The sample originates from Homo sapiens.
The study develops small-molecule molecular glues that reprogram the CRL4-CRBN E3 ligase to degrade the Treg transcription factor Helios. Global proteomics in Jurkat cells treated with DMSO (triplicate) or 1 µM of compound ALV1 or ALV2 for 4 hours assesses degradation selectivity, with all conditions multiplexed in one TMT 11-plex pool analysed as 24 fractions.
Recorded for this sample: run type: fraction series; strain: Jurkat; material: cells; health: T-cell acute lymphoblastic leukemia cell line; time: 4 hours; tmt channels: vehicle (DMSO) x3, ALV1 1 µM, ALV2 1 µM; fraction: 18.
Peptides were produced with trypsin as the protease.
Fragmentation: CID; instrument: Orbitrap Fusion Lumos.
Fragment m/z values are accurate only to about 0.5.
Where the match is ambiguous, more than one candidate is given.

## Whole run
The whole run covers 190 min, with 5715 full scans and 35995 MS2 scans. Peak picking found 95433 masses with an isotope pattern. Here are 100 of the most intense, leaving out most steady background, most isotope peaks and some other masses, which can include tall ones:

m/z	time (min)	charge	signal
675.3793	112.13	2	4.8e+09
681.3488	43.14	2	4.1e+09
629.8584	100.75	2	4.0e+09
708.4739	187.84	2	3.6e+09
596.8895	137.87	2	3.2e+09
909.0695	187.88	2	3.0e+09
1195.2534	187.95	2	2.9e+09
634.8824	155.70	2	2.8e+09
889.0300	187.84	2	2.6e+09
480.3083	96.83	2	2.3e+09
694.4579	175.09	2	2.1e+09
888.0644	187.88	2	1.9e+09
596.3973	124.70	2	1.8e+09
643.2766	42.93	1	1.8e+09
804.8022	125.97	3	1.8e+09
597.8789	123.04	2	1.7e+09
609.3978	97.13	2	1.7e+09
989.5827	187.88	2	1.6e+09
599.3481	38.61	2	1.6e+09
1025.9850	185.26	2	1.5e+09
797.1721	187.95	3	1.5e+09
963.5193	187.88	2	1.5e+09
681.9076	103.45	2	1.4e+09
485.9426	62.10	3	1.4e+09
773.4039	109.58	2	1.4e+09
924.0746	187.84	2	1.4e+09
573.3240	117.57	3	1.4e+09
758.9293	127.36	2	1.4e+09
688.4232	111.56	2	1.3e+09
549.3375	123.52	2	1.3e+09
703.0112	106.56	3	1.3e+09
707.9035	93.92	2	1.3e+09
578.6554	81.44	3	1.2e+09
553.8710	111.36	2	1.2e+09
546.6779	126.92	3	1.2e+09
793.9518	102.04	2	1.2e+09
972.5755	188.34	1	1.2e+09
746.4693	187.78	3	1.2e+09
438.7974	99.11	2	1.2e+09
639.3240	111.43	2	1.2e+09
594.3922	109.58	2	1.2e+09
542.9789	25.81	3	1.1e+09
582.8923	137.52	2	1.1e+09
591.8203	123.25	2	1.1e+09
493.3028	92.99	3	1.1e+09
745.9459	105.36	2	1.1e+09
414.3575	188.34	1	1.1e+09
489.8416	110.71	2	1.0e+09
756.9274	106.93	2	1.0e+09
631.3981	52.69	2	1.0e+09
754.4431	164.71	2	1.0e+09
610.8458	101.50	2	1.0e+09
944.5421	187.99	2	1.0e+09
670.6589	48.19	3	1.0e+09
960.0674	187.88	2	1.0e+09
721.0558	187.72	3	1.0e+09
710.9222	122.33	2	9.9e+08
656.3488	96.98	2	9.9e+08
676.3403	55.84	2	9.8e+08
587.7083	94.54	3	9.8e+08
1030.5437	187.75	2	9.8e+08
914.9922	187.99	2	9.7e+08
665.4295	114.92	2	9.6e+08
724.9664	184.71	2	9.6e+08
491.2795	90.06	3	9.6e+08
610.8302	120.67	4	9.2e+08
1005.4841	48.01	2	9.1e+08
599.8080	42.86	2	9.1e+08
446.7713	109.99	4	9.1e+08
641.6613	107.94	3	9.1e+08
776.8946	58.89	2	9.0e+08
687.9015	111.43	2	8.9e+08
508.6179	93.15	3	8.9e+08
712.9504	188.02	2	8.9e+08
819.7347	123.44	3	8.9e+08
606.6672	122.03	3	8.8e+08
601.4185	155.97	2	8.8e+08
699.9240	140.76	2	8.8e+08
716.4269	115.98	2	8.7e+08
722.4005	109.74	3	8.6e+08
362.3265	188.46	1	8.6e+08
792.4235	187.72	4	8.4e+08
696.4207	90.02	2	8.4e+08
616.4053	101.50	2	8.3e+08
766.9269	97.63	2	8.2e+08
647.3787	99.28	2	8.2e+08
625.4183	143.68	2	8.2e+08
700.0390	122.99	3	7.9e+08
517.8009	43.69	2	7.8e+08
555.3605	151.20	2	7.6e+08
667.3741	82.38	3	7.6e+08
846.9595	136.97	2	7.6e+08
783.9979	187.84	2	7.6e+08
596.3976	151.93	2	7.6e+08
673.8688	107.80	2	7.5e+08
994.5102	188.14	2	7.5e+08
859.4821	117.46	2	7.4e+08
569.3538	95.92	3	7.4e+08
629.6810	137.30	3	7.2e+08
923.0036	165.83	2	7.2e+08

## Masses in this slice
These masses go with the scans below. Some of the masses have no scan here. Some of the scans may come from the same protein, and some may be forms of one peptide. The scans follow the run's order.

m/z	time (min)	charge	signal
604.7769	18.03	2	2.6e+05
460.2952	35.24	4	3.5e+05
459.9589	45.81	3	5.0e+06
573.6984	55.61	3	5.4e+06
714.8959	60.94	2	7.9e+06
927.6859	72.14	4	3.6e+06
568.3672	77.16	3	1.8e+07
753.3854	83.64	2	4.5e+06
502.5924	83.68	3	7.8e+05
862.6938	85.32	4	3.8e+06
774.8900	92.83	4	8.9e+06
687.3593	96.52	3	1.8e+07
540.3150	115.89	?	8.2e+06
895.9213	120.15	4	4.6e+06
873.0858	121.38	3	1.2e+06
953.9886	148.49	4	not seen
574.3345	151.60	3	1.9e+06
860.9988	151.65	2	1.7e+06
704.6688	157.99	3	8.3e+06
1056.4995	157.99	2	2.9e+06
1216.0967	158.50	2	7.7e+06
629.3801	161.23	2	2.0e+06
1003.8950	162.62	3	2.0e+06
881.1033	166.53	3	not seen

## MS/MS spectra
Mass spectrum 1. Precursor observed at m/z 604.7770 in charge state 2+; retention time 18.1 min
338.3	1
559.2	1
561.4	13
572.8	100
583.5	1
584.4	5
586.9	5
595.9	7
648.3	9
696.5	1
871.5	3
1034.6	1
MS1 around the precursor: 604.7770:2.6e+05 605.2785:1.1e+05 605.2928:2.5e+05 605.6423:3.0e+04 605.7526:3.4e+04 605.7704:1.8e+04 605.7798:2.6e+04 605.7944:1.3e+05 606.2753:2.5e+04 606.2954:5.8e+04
Matches:
  (+229.16)-SEDYM(+15.99)YR (0.99)
Source protein: Paired amphipathic helix protein Sin3b (SIN3B, O75182) (or a close relative)
Labelled peaks:
ion	m/z
y2	338.3
y4	648.3
b3	561.4
b5	871.5
parent-H2O^2	595.9

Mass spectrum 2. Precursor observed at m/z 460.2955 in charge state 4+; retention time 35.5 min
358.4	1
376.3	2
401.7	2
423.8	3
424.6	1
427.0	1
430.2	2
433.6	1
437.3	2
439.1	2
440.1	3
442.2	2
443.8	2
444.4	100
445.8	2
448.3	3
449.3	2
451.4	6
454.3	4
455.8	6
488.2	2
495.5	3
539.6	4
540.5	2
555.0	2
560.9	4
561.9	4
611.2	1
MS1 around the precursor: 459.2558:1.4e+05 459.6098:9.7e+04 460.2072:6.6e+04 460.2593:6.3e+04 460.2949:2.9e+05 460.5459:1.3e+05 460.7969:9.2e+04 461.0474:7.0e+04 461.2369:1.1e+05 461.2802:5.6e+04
Matches: no peptide assigned

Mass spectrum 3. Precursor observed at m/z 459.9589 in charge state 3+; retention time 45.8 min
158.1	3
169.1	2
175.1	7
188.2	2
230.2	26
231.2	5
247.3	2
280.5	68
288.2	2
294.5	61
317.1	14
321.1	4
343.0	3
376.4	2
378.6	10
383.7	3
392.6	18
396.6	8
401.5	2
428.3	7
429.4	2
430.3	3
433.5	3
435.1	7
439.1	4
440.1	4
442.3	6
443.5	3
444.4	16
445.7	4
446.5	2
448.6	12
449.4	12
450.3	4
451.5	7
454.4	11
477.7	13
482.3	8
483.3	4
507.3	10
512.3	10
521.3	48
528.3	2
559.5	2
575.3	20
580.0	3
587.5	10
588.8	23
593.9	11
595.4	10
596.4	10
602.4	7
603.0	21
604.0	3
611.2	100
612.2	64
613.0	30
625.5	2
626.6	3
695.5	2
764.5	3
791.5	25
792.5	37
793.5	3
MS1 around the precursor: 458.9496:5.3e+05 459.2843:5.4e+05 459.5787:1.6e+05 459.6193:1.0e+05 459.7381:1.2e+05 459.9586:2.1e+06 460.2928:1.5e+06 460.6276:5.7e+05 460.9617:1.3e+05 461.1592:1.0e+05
Matches:
  (+229.16)-K(+229.16)PVLGSYR (0.99)
Source protein: Cytoskeleton-associated protein 2 (CKAP2, Q8WWK9)
Labelled peaks:
ion	m/z
y1	175.1
y4	482.3
y5	595.4
y7	791.5
b1	587.5
b1^2	294.5
b3^2	392.6
b5^2	477.7
b6^2	521.3
y1-NH3	158.1
parent-H2O^3	454.4

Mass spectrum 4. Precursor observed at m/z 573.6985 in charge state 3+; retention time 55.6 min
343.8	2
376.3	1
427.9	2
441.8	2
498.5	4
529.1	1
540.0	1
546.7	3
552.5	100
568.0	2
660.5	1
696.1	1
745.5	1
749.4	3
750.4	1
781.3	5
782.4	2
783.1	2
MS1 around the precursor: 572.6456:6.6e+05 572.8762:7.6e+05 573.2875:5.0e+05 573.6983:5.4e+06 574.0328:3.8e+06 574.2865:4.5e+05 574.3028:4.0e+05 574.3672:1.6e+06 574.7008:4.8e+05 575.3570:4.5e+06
Matches:
  (+229.16)-VK(+229.16)PVLM(+15.99)NSK(+229.16) (0.90)
Source protein: Epidermal growth factor receptor substrate 15-like 1 (EPS15L1, Q9UBC2)
Labelled peaks:
ion	m/z
b5^2	498.5
parent-H2O^3	568.0

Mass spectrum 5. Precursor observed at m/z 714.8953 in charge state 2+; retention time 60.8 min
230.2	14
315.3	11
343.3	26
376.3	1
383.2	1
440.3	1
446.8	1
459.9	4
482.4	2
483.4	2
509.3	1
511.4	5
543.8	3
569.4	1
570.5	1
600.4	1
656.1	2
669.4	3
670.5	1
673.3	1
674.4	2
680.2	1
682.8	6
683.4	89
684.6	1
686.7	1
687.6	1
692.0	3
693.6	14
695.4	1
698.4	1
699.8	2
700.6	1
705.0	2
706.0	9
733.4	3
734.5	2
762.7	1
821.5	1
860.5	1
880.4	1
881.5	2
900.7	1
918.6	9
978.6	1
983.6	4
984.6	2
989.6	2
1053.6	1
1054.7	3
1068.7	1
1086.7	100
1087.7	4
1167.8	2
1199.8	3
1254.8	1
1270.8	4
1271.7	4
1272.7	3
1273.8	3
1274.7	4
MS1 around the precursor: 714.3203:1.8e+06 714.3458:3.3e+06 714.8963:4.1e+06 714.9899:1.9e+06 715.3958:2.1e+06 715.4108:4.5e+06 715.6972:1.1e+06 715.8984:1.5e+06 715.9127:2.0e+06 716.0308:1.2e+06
Matches:
  (+229.16)-LPAPSQC(+57.02)ALSR (0.99)
Source protein: Constitutive coactivator of PPAR-gamma-like protein 2 (FAM120C, Q9NX05)
Labelled peaks:
ion	m/z
y8	918.6
y8^2	459.9
y10	1086.7
y10^2	543.8
b1	343.3
b3	511.4
b7	983.6
b8	1054.7
a1	315.3
parent-H2O^2	706.0
b7 13C	984.6
y10 13C	1087.7

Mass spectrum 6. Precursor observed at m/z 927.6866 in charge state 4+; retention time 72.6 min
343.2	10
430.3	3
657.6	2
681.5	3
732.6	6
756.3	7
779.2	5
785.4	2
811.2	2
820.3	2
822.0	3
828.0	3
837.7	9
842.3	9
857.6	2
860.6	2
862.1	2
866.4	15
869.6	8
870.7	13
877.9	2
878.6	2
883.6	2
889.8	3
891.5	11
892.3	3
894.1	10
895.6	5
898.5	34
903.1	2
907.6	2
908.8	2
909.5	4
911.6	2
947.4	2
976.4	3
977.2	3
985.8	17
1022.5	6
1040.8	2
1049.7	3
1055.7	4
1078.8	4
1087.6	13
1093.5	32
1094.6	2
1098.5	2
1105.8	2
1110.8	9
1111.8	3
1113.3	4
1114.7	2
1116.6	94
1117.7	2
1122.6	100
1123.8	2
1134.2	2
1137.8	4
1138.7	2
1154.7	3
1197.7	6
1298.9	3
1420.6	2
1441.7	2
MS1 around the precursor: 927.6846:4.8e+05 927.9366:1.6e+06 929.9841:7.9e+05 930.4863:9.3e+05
Matches:
  (+229.16)-LLGPAPEDDGGHNDHSQPQASQDQDSHTLSPQV isolated at M+1 (0.90)
Source protein: Zinc finger protein 592 (ZNF592, Q92610)
Labelled peaks:
ion	m/z
y4	430.3
y16^2	869.6
b5	681.5
b7	907.6
b8	1022.5
b9	1137.8
b15^2	877.9
b17^2	985.8
b23^2	1298.9
b23^3	866.4
y3 or b1	343.2
b29-NH3^3 or b29-H2O^3	1087.6
b29^3 or y10-H2O	1093.5
b30^3 or y32^3	1122.6
b9 13C	1138.7

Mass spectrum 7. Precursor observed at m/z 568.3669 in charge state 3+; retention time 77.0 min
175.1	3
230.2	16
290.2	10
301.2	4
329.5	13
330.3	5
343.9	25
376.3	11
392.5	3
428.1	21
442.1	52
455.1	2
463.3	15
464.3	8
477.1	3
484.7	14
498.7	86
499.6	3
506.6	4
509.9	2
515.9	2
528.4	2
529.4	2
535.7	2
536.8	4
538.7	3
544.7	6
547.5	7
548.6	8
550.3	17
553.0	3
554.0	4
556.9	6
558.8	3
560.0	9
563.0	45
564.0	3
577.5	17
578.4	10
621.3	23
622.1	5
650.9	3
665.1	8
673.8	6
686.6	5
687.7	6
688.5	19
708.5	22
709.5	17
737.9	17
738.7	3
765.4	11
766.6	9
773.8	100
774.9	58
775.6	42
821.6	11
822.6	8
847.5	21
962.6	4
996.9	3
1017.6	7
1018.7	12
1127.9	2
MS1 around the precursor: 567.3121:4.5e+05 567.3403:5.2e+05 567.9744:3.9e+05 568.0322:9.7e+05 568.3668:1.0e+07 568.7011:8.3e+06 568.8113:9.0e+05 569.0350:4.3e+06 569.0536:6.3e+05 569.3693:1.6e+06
Matches:
  (+229.16)-VK(+229.16)PVLMNSK(+229.16) (0.99)
Source protein: Epidermal growth factor receptor substrate 15-like 1 (EPS15L1, Q9UBC2)
Labelled peaks:
ion	m/z
y1	376.3
y2	463.3
y3	577.5
y4	708.5
y5	821.6
y7	1017.6
b2	686.6
b2^2	343.9
b3^2	392.5
b4^2	442.1
b5^2	498.7
b7^2	621.3
a1	301.2

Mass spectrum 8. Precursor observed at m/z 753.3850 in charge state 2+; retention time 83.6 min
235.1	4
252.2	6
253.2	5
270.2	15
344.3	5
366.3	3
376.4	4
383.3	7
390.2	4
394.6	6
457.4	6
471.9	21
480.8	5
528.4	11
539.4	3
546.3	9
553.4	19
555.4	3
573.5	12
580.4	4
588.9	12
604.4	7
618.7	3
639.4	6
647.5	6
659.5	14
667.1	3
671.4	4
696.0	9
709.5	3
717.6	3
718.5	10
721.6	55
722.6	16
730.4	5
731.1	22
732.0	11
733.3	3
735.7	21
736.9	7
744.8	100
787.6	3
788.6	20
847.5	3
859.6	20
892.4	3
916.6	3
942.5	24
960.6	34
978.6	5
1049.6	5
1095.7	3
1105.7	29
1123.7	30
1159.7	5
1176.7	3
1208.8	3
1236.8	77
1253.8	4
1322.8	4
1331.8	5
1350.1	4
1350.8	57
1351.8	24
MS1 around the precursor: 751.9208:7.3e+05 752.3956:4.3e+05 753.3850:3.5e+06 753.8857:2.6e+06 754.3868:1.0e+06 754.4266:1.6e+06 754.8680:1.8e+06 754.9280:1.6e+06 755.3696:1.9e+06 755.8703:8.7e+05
Matches:
  (+229.16)-NLAMEATYINH (0.99)
Source protein: Eukaryotic translation initiation factor 3 subunit D (EIF3D, O15371)
Labelled peaks:
ion	m/z
y2	270.2
y3	383.3
y4	546.3
y5	647.5
y6	718.5
y7	847.5
y8	978.6
y9	1049.6
b1	344.3
b2	457.4
b3	528.4
b4	659.5
b5	788.6
b6	859.6
b7	960.6
b8	1123.7
b9	1236.8
b10	1350.8
y2-H2O	252.2
y3-NH3	366.3
b7-H2O	942.5
b8-H2O	1105.7
a8	1095.7
a9	1208.8
a10	1322.8
parent-H2O^2	744.8
b10 13C	1351.8

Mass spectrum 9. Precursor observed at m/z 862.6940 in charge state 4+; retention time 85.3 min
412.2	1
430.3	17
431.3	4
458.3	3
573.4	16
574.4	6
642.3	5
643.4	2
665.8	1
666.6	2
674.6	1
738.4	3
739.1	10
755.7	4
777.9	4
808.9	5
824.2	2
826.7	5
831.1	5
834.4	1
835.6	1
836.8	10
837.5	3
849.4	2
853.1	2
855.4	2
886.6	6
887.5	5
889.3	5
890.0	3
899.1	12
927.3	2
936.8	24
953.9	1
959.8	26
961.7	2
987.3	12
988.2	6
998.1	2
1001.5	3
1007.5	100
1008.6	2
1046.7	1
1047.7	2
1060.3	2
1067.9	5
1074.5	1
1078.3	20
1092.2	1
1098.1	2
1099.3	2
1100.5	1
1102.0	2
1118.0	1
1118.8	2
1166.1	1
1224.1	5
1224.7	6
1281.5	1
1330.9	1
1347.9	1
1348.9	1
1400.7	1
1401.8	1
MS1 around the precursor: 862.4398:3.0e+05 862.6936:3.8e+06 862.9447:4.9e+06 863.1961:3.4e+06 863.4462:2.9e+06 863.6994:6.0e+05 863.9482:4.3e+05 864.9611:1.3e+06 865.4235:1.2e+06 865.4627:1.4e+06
Matches: none found

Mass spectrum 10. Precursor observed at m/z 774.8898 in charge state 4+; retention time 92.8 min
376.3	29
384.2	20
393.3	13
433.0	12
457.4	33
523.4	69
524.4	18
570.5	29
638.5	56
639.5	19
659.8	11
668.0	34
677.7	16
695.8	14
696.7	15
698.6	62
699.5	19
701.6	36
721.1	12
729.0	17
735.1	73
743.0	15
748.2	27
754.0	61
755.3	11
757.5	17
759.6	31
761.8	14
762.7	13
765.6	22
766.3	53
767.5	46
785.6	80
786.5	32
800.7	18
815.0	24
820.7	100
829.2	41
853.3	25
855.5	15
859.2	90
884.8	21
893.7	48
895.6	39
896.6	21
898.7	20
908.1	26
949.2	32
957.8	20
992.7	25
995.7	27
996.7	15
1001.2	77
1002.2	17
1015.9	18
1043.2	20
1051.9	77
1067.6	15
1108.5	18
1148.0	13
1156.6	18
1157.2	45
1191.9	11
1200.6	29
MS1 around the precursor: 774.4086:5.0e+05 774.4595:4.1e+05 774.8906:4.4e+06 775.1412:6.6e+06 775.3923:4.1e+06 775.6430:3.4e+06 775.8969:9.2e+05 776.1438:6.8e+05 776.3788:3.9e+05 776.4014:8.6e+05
Matches:
  (+229.16)-LNIQSPLTSQENSHNHGDGAEDFK(+229.16) (0.99)
Source protein: Paired amphipathic helix protein Sin3b (SIN3B, O75182)
Labelled peaks:
ion	m/z
y1	376.3
y2	523.4
y3	638.5
y4	767.5
y6	895.6
y8	1067.6
y13^2	829.2
y14^2	893.7
y15^2	957.8
y16^2	1001.2
y16^3	668.0
y17^2	1051.9
y17^3	701.6
b2	457.4
b3	570.5
b4	698.6
b5	785.6
b7	995.7
b16^2	1015.9
b18^3	735.1
b19^3	754.0
b22^3	859.2
y19^2 or b20-H2O^2	1156.6
y2 13C	524.4
y3 13C	639.5
b4 13C	699.5
b5 13C	786.5
y6 13C	896.6
b7 13C	996.7

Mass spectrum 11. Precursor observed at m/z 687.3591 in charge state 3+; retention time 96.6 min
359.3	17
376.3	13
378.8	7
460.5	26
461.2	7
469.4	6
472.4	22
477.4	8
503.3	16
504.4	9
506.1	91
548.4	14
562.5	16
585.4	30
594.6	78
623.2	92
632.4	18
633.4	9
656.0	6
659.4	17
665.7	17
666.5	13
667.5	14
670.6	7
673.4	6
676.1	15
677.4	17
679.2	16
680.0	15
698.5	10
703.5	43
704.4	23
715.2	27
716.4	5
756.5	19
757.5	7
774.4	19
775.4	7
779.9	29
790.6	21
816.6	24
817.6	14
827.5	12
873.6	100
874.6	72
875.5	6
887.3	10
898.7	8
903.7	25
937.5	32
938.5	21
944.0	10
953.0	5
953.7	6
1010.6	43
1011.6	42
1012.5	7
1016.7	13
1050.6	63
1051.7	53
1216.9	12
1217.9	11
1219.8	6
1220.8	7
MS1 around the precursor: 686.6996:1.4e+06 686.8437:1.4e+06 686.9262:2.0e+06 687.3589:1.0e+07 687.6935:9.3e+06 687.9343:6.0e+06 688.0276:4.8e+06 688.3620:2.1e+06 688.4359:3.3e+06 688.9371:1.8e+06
Matches:
  (+229.16)-GSSPESYIHGIAESQLR (0.99)
Source protein: Dedicator of cytokinesis protein 11 (DOCK11, Q5JSL3)
Labelled peaks:
ion	m/z
y4	503.3
y5	632.4
y6	703.5
y7	816.6
y8	873.6
y9	1010.6
y9^2	506.1
y10^2	562.5
b6	774.4
b7	937.5
b7^2	469.4
b8	1050.6
b9^2	594.6
b10^2	623.2
b12^2	715.2
b15^2	887.3
b6-H2O	756.5
b9-H2O^2	585.4
b11-H2O^2	670.6
y5 13C	633.4
y6 13C	704.4
b6-H2O 13C	757.5
b6 13C	775.4
y7 13C	817.6
y8 13C	874.6
b7 13C	938.5
b8 13C	1051.7

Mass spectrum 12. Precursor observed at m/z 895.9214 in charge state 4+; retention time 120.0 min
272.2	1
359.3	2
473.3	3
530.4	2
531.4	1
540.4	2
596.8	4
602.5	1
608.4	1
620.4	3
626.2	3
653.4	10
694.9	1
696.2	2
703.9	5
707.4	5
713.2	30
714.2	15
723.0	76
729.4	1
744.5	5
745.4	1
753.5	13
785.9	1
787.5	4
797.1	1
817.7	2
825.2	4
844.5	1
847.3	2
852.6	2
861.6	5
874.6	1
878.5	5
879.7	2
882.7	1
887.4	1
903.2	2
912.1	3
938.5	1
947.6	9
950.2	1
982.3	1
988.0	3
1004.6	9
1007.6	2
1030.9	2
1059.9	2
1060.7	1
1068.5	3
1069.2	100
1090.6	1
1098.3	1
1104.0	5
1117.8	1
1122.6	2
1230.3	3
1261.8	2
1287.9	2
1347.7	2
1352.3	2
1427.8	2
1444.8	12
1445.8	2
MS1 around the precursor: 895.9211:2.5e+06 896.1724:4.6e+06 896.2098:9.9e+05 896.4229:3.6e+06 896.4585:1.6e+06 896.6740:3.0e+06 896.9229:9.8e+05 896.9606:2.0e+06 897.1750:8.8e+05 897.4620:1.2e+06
Matches:
  (+229.16)-RDNSDFDLLTVSETANEPPQDEGNSFNSPR (0.99)
Source protein: Eukaryotic translation initiation factor 3 subunit D (EIF3D, O15371)
Labelled peaks:
ion	m/z
y3	359.3
y5	620.4
y6	707.4
y8	878.5
y9	1007.6
y12	1347.7
y13	1444.8
y13^2	723.0
y14^2	787.5
b7^2	540.4
b8^2	596.8
b9^2	653.4
b10^2	703.9
b11^2	753.5
b14^2	912.1
b16^2	1004.6
b17^2	1069.2
b20^2	1230.3
b21^2	1287.9
b15^2 or b6-NH3	947.6
y8 13C	879.7
y13 13C	1445.8

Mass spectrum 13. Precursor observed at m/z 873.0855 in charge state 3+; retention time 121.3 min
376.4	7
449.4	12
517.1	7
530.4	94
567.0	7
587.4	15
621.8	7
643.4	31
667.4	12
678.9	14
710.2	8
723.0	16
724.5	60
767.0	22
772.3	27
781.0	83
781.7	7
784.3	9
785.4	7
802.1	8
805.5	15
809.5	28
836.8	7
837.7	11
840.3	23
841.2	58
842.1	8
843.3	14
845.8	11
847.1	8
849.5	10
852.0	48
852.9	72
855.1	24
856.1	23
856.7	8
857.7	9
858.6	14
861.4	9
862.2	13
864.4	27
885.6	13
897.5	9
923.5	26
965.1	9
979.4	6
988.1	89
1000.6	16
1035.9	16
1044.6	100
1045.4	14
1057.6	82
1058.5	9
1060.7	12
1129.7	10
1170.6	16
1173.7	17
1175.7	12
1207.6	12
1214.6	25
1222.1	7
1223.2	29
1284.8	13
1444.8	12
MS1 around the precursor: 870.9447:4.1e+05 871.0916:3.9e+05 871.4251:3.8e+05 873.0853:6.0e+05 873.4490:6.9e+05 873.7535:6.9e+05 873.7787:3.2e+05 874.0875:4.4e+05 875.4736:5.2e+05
Matches:
  (+229.16)-ASHDQEYLC(+57.02)NIGDLELPEER (0.99)
Source protein: Regulatory solute carrier protein family 1 member 1 (RSC1A1, Q92681)
Labelled peaks:
ion	m/z
y4	530.4
y5	643.4
y7	885.6
y8	1000.6
y9	1057.6
y10	1170.6
y11	1284.8
y12	1444.8
y12^2	723.0
y14^2	861.4
b6	897.5
b6^2	449.4
b7	1060.7
b8	1173.7
b8^2	587.4
b9^2	667.4
b10^2	724.5
b11^2	781.0
b12^2	809.5
b14^2	923.5
b15^2	988.1
b16^2	1044.6
b19^2	1222.1
y14-H2O^2	852.0
y9 13C	1058.5

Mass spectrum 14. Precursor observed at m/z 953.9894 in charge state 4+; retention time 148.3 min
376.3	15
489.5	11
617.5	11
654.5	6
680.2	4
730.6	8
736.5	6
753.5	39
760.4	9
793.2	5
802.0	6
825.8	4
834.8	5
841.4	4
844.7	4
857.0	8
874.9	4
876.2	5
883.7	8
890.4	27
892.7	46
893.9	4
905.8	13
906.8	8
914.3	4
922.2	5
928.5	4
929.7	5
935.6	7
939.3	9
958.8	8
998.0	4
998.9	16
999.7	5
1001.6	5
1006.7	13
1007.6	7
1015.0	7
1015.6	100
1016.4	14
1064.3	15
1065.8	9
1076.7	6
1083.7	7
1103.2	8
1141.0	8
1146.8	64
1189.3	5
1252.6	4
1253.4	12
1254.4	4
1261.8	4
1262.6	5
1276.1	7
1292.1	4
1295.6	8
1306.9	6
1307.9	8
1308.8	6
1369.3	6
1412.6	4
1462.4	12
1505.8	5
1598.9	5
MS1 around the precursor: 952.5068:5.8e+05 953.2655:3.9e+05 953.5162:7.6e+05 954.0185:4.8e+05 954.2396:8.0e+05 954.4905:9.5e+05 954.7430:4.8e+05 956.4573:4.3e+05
Matches:
  (+229.16)-K(+229.16)NDFYSYEPPSENPPPETGESVC(+57.02)LQLK(+229.16) (0.99)
Source protein: Programmed cell death protein 2 (PDCD2, Q16342)
Labelled peaks:
ion	m/z
y1	376.3
y2	489.5
y3	617.5
y4	730.6
y5	890.4
y7	1076.7
y9	1262.6
y14^2	892.7
b8	1505.8
b8^2	753.5
b9^2	802.0
b12^2	958.8
b13^2	1015.6
b14^2	1064.3
b18^2	1276.1
b20^2	1369.3
b21^2	1412.6
b22^2	1462.4
b24^2	1598.9
y14-H2O^2	883.7
b13-H2O^2	1006.7
a4	935.6

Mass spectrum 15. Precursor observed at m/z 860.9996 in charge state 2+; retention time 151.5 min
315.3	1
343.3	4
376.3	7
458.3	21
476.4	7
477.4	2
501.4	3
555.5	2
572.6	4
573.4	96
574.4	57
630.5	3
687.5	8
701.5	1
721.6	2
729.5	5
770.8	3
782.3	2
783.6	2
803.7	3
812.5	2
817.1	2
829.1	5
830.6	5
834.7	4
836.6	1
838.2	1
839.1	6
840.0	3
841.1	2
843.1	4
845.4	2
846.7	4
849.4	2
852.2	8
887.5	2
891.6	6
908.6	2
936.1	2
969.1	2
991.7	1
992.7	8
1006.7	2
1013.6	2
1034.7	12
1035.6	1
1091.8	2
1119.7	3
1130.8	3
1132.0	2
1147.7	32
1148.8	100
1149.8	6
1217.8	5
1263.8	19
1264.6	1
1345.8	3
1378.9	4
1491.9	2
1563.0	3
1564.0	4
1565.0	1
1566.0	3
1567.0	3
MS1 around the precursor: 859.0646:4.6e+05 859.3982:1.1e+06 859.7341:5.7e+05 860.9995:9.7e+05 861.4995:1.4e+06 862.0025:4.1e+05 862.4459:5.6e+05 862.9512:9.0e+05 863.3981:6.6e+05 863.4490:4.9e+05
Matches:
  (+229.16)-LDN(+0.98)GVTGFIPTK(+229.16) (0.95)
Source protein: Transcription elongation factor SPT6 (SUPT6H, Q7KZ85)
Labelled peaks:
ion	m/z
y1	376.3
y2	477.4
y4	687.5
y5	834.7
y6	891.6
y7	992.7
y9	1148.8
y10	1263.8
y11	1378.9
b1	343.3
b2	458.3
b3	573.4
b4	630.5
b5	729.5
b6	830.6
b7	887.5
b8	1034.7
b9	1147.7
b11	1345.8
b6-H2O	812.5
a1	315.3
a9	1119.7
parent-H2O^2	852.2
b8 13C	1035.6
y9 13C	1149.8
y10 13C	1264.6

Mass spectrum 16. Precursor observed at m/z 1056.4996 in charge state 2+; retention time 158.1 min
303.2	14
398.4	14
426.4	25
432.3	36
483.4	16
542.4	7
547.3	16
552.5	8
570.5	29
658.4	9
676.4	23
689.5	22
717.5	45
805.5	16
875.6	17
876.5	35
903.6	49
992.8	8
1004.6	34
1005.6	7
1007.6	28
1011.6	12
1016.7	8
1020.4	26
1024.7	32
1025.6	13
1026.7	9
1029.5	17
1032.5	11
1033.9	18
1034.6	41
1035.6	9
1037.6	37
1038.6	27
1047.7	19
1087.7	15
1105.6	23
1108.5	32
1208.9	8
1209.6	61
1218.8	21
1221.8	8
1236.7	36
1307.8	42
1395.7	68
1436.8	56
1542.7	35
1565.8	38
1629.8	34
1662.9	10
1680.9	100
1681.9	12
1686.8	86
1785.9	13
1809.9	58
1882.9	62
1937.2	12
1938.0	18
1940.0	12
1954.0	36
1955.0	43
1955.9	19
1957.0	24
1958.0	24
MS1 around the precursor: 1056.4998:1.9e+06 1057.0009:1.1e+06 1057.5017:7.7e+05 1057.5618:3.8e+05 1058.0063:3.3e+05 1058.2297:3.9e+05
Matches:
  (+229.16)-PVGSFWTTMAEEDEQR (0.99)
Source protein: Cytoskeleton-associated protein 2 (CKAP2, Q8WWK9)
Labelled peaks:
ion	m/z
y2	303.2
y3	432.3
y4	547.3
y5	676.4
y6	805.5
y7	876.5
y8	1007.6
y9	1108.5
y10	1209.6
y11	1395.7
y12	1542.7
y13	1629.8
y14	1686.8
y15	1785.9
b2	426.4
b3	483.4
b4	570.5
b5	717.5
b6	903.6
b7	1004.6
b8	1105.6
b9	1236.7
b10	1307.8
b11	1436.8
b12	1565.8
b13	1680.9
b14	1809.9
b15	1938.0
y5-H2O	658.4
b4-H2O	552.5
b8-H2O	1087.7
b9-H2O	1218.8
b13-H2O	1662.9
a2	398.4
a4	542.4
a5	689.5
a6	875.6
parent-H2O^2	1047.7
b7 13C	1005.6
b13 13C	1681.9

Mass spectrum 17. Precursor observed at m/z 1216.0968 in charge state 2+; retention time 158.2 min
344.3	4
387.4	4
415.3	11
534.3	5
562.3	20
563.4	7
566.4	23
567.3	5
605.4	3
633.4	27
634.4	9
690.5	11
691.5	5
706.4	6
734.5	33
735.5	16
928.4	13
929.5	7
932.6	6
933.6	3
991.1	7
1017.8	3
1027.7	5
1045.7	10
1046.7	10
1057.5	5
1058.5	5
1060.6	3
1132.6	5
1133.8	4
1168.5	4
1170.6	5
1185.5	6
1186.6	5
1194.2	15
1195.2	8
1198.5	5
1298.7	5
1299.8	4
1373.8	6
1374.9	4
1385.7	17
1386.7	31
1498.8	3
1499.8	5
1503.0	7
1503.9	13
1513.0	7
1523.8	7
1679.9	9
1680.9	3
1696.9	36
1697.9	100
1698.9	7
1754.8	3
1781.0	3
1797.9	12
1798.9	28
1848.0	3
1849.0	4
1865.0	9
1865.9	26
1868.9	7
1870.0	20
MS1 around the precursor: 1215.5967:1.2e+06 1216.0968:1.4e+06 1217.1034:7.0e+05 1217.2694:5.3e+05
Matches:
  (+229.16)-NAFATPTISLQESC(+57.02)DYLDR isolated at M+1 (0.99)
Source protein: Transcription elongation factor SPT6 (SUPT6H, Q7KZ85)
Labelled peaks:
ion	m/z
y4	566.4
y7	928.4
y8	1057.5
y9	1185.5
y10	1298.7
y11	1385.7
y12	1498.8
y14	1696.9
y15	1797.9
y16	1868.9
b1	344.3
b2	415.3
b3	562.3
b4	633.4
b5	734.5
b7	932.6
b8	1045.7
b9	1132.6
b11	1373.8
b12	1503.0
b15	1865.0
y9-NH3	1168.5
y14-NH3	1679.9
b8-H2O	1027.7
b15-NH3	1848.0
a2	387.4
a3	534.3
a4	605.4
a5	706.4
a8	1017.8
b3 13C	563.4
y4 13C	567.3
b4 13C	634.4
b5 13C	735.5
y7 13C	929.5
b7 13C	933.6
y9 13C	1186.6
y10 13C	1299.8
b11 13C	1374.9
y14-NH3 13C	1680.9
b15-NH3 13C	1849.0

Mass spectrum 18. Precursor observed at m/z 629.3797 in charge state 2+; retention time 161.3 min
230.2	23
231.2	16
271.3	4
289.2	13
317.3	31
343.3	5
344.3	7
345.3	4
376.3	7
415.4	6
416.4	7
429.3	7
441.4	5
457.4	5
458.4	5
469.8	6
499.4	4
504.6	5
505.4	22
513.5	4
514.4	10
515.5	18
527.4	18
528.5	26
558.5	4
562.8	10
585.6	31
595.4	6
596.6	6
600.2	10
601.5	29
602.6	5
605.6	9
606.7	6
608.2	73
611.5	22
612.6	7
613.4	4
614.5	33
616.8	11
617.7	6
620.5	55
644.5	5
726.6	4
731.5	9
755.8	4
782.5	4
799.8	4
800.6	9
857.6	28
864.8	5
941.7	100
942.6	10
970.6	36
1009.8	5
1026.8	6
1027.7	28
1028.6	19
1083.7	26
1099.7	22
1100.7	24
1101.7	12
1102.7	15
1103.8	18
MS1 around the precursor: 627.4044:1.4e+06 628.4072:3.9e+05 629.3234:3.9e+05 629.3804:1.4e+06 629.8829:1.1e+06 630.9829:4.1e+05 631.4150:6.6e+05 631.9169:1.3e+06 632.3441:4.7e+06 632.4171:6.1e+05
Matches:
  (+229.16)-SPLSWGLLR (0.99)
Source protein: Alpha-L-iduronidase (IDUA, P35475)
Labelled peaks:
ion	m/z
y4	458.4
y5	644.5
y6	731.5
y8	941.7
b1	317.3
b3	527.4
b4	614.5
b5	800.6
b6	857.6
b7	970.6
b8	1083.7
y2-NH3	271.3
y4-NH3	441.4
b5-H2O	782.5
a1	289.2
a3	499.4
parent-H2O^2	620.5
y8 13C	942.6

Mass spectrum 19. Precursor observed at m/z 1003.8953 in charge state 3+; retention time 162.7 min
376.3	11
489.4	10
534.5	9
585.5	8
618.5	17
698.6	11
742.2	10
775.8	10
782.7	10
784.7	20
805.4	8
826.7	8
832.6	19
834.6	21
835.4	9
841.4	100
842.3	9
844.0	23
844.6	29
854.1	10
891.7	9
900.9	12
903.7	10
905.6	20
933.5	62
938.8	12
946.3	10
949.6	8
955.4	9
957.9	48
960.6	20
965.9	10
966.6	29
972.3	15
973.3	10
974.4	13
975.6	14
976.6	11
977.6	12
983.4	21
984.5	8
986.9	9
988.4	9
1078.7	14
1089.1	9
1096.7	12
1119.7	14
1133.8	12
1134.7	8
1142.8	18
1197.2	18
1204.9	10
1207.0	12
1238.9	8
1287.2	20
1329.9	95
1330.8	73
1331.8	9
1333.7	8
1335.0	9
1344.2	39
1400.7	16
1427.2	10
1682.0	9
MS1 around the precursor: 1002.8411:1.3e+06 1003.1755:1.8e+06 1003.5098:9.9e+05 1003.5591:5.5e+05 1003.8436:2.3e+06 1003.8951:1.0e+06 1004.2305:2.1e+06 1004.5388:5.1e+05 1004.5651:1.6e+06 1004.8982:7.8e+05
Matches:
  IPINC(+57.02)EQQINLK(+229.16)PIDVATDEIK(+229.16) (0.99)
Source protein: Dedicator of cytokinesis protein 11 (DOCK11, Q5JSL3)
Labelled peaks:
ion	m/z
y1	376.3
y2	489.4
y3	618.5
y5	834.6
y6	905.6
y8	1119.7
y10	1329.9
y11^2	844.0
y12^2	900.9
y13^2	957.9
y17^2	1207.0
y18^2	1287.2
y19^2	1344.2
y20^2	1400.7
b9	1096.7
b12^2	841.4
b14^2	946.3
b17^2	1089.1
y12-H2O^2	891.7
y19-H2O^2	1335.0
y21^3 or b8-NH3	966.6
y5 13C	835.4
y10 13C	1330.8

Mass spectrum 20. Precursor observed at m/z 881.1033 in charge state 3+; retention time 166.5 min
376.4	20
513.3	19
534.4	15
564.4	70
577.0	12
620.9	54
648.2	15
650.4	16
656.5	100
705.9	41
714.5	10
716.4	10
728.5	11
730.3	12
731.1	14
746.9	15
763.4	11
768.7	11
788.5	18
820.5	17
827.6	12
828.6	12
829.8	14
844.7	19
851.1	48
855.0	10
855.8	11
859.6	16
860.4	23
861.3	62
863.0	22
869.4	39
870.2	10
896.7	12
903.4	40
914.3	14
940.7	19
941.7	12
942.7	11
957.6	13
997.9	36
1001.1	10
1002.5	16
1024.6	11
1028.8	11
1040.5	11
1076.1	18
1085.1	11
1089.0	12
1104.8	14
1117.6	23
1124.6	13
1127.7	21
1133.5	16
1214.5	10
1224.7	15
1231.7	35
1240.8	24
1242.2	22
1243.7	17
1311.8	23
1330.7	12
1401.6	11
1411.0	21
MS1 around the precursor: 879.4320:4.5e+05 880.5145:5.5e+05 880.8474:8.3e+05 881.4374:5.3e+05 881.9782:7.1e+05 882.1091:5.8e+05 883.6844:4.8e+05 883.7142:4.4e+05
Matches:
  (+229.16)-AGLQEGDQVLAVNDVDFQDIEH (0.99)
Source protein: PDZ domain-containing protein 11 (PDZD11, Q5EBL8)
Labelled peaks:
ion	m/z
y4	513.3
y6	788.5
y7	903.4
y8	1002.5
y9	1117.6
y10	1231.7
y11	1330.7
y12	1401.6
y17^2	957.6
b5	728.5
b8	1028.8
b9	1127.7
b9^2	564.4
b10	1240.8
b10^2	620.9
b11	1311.8
b11^2	656.5
b12	1411.0
b12^2	705.9
b13^2	763.4
b14^2	820.5
b17^2	1001.1
b21^2	1243.7
b15-H2O^2	861.3

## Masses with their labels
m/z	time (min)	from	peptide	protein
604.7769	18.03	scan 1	(+229.16)-SEDYM(+15.99)YR	SIN3B (or a close relative)
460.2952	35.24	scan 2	no label	-
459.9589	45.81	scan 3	(+229.16)-K(+229.16)PVLGSYR	CKAP2
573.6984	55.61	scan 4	(+229.16)-VK(+229.16)PVLM(+15.99)NSK(+229.16)	EPS15L1
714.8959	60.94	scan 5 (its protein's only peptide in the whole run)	(+229.16)-LPAPSQC(+57.02)ALSR	FAM120C (rests on one peptide)
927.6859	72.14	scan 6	(+229.16)-LLGPAPEDDGGHNDHSQPQASQDQDSHTLSPQV isolated at M+1	ZNF592
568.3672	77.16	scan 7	(+229.16)-VK(+229.16)PVLMNSK(+229.16)	EPS15L1
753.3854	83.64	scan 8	(+229.16)-NLAMEATYINH	EIF3D
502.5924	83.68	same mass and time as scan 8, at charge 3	(+229.16)-NLAMEATYINH	EIF3D
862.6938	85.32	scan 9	no label	-
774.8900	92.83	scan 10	(+229.16)-LNIQSPLTSQENSHNHGDGAEDFK(+229.16)	SIN3B
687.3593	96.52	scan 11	(+229.16)-GSSPESYIHGIAESQLR	DOCK11
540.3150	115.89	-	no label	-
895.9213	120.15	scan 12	(+229.16)-RDNSDFDLLTVSETANEPPQDEGNSFNSPR	EIF3D
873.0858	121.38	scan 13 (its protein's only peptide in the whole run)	(+229.16)-ASHDQEYLC(+57.02)NIGDLELPEER	RSC1A1 (rests on one peptide)
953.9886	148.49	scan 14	(+229.16)-K(+229.16)NDFYSYEPPSENPPPETGESVC(+57.02)LQLK(+229.16)	PDCD2
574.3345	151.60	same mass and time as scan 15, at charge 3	(+229.16)-LDN(+0.98)GVTGFIPTK(+229.16)	SUPT6H
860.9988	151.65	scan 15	(+229.16)-LDN(+0.98)GVTGFIPTK(+229.16)	SUPT6H
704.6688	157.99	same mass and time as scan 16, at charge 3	(+229.16)-PVGSFWTTMAEEDEQR	CKAP2
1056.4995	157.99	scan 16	(+229.16)-PVGSFWTTMAEEDEQR	CKAP2
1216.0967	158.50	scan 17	(+229.16)-NAFATPTISLQESC(+57.02)DYLDR isolated at M+1	SUPT6H
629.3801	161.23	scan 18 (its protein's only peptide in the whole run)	(+229.16)-SPLSWGLLR	IDUA (rests on one peptide)
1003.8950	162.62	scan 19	IPINC(+57.02)EQQINLK(+229.16)PIDVATDEIK(+229.16)	DOCK11
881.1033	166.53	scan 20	(+229.16)-AGLQEGDQVLAVNDVDFQDIEH	PDZD11

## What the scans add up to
- Scans 1 and 10: 2 peptides of Paired amphipathic helix protein Sin3b (SIN3B, O75182). These scans cover residues 118-141 and 1071-1077 of its 1162 residues. 1 of the peptides could also come from a close relative.
- Scans 3 and 16: 2 peptides of Cytoskeleton-associated protein 2 (CKAP2, Q8WWK9). These scans cover residues 173-180 and 402-417 of its 683 residues.
- Scans 8 and 12: 2 peptides of Eukaryotic translation initiation factor 3 subunit D (EIF3D, O15371). These scans cover residues 281-321 of its 548 residues.
- Scans 11 and 19: 2 peptides of Dedicator of cytokinesis protein 11 (DOCK11, Q5JSL3). These scans cover residues 443-459 and 1902-1923 of its 2073 residues.
- Scans 15 and 17: 2 peptides of Transcription elongation factor SPT6 (SUPT6H, Q7KZ85). These scans cover residues 323-341 and 1232-1243 of its 1726 residues.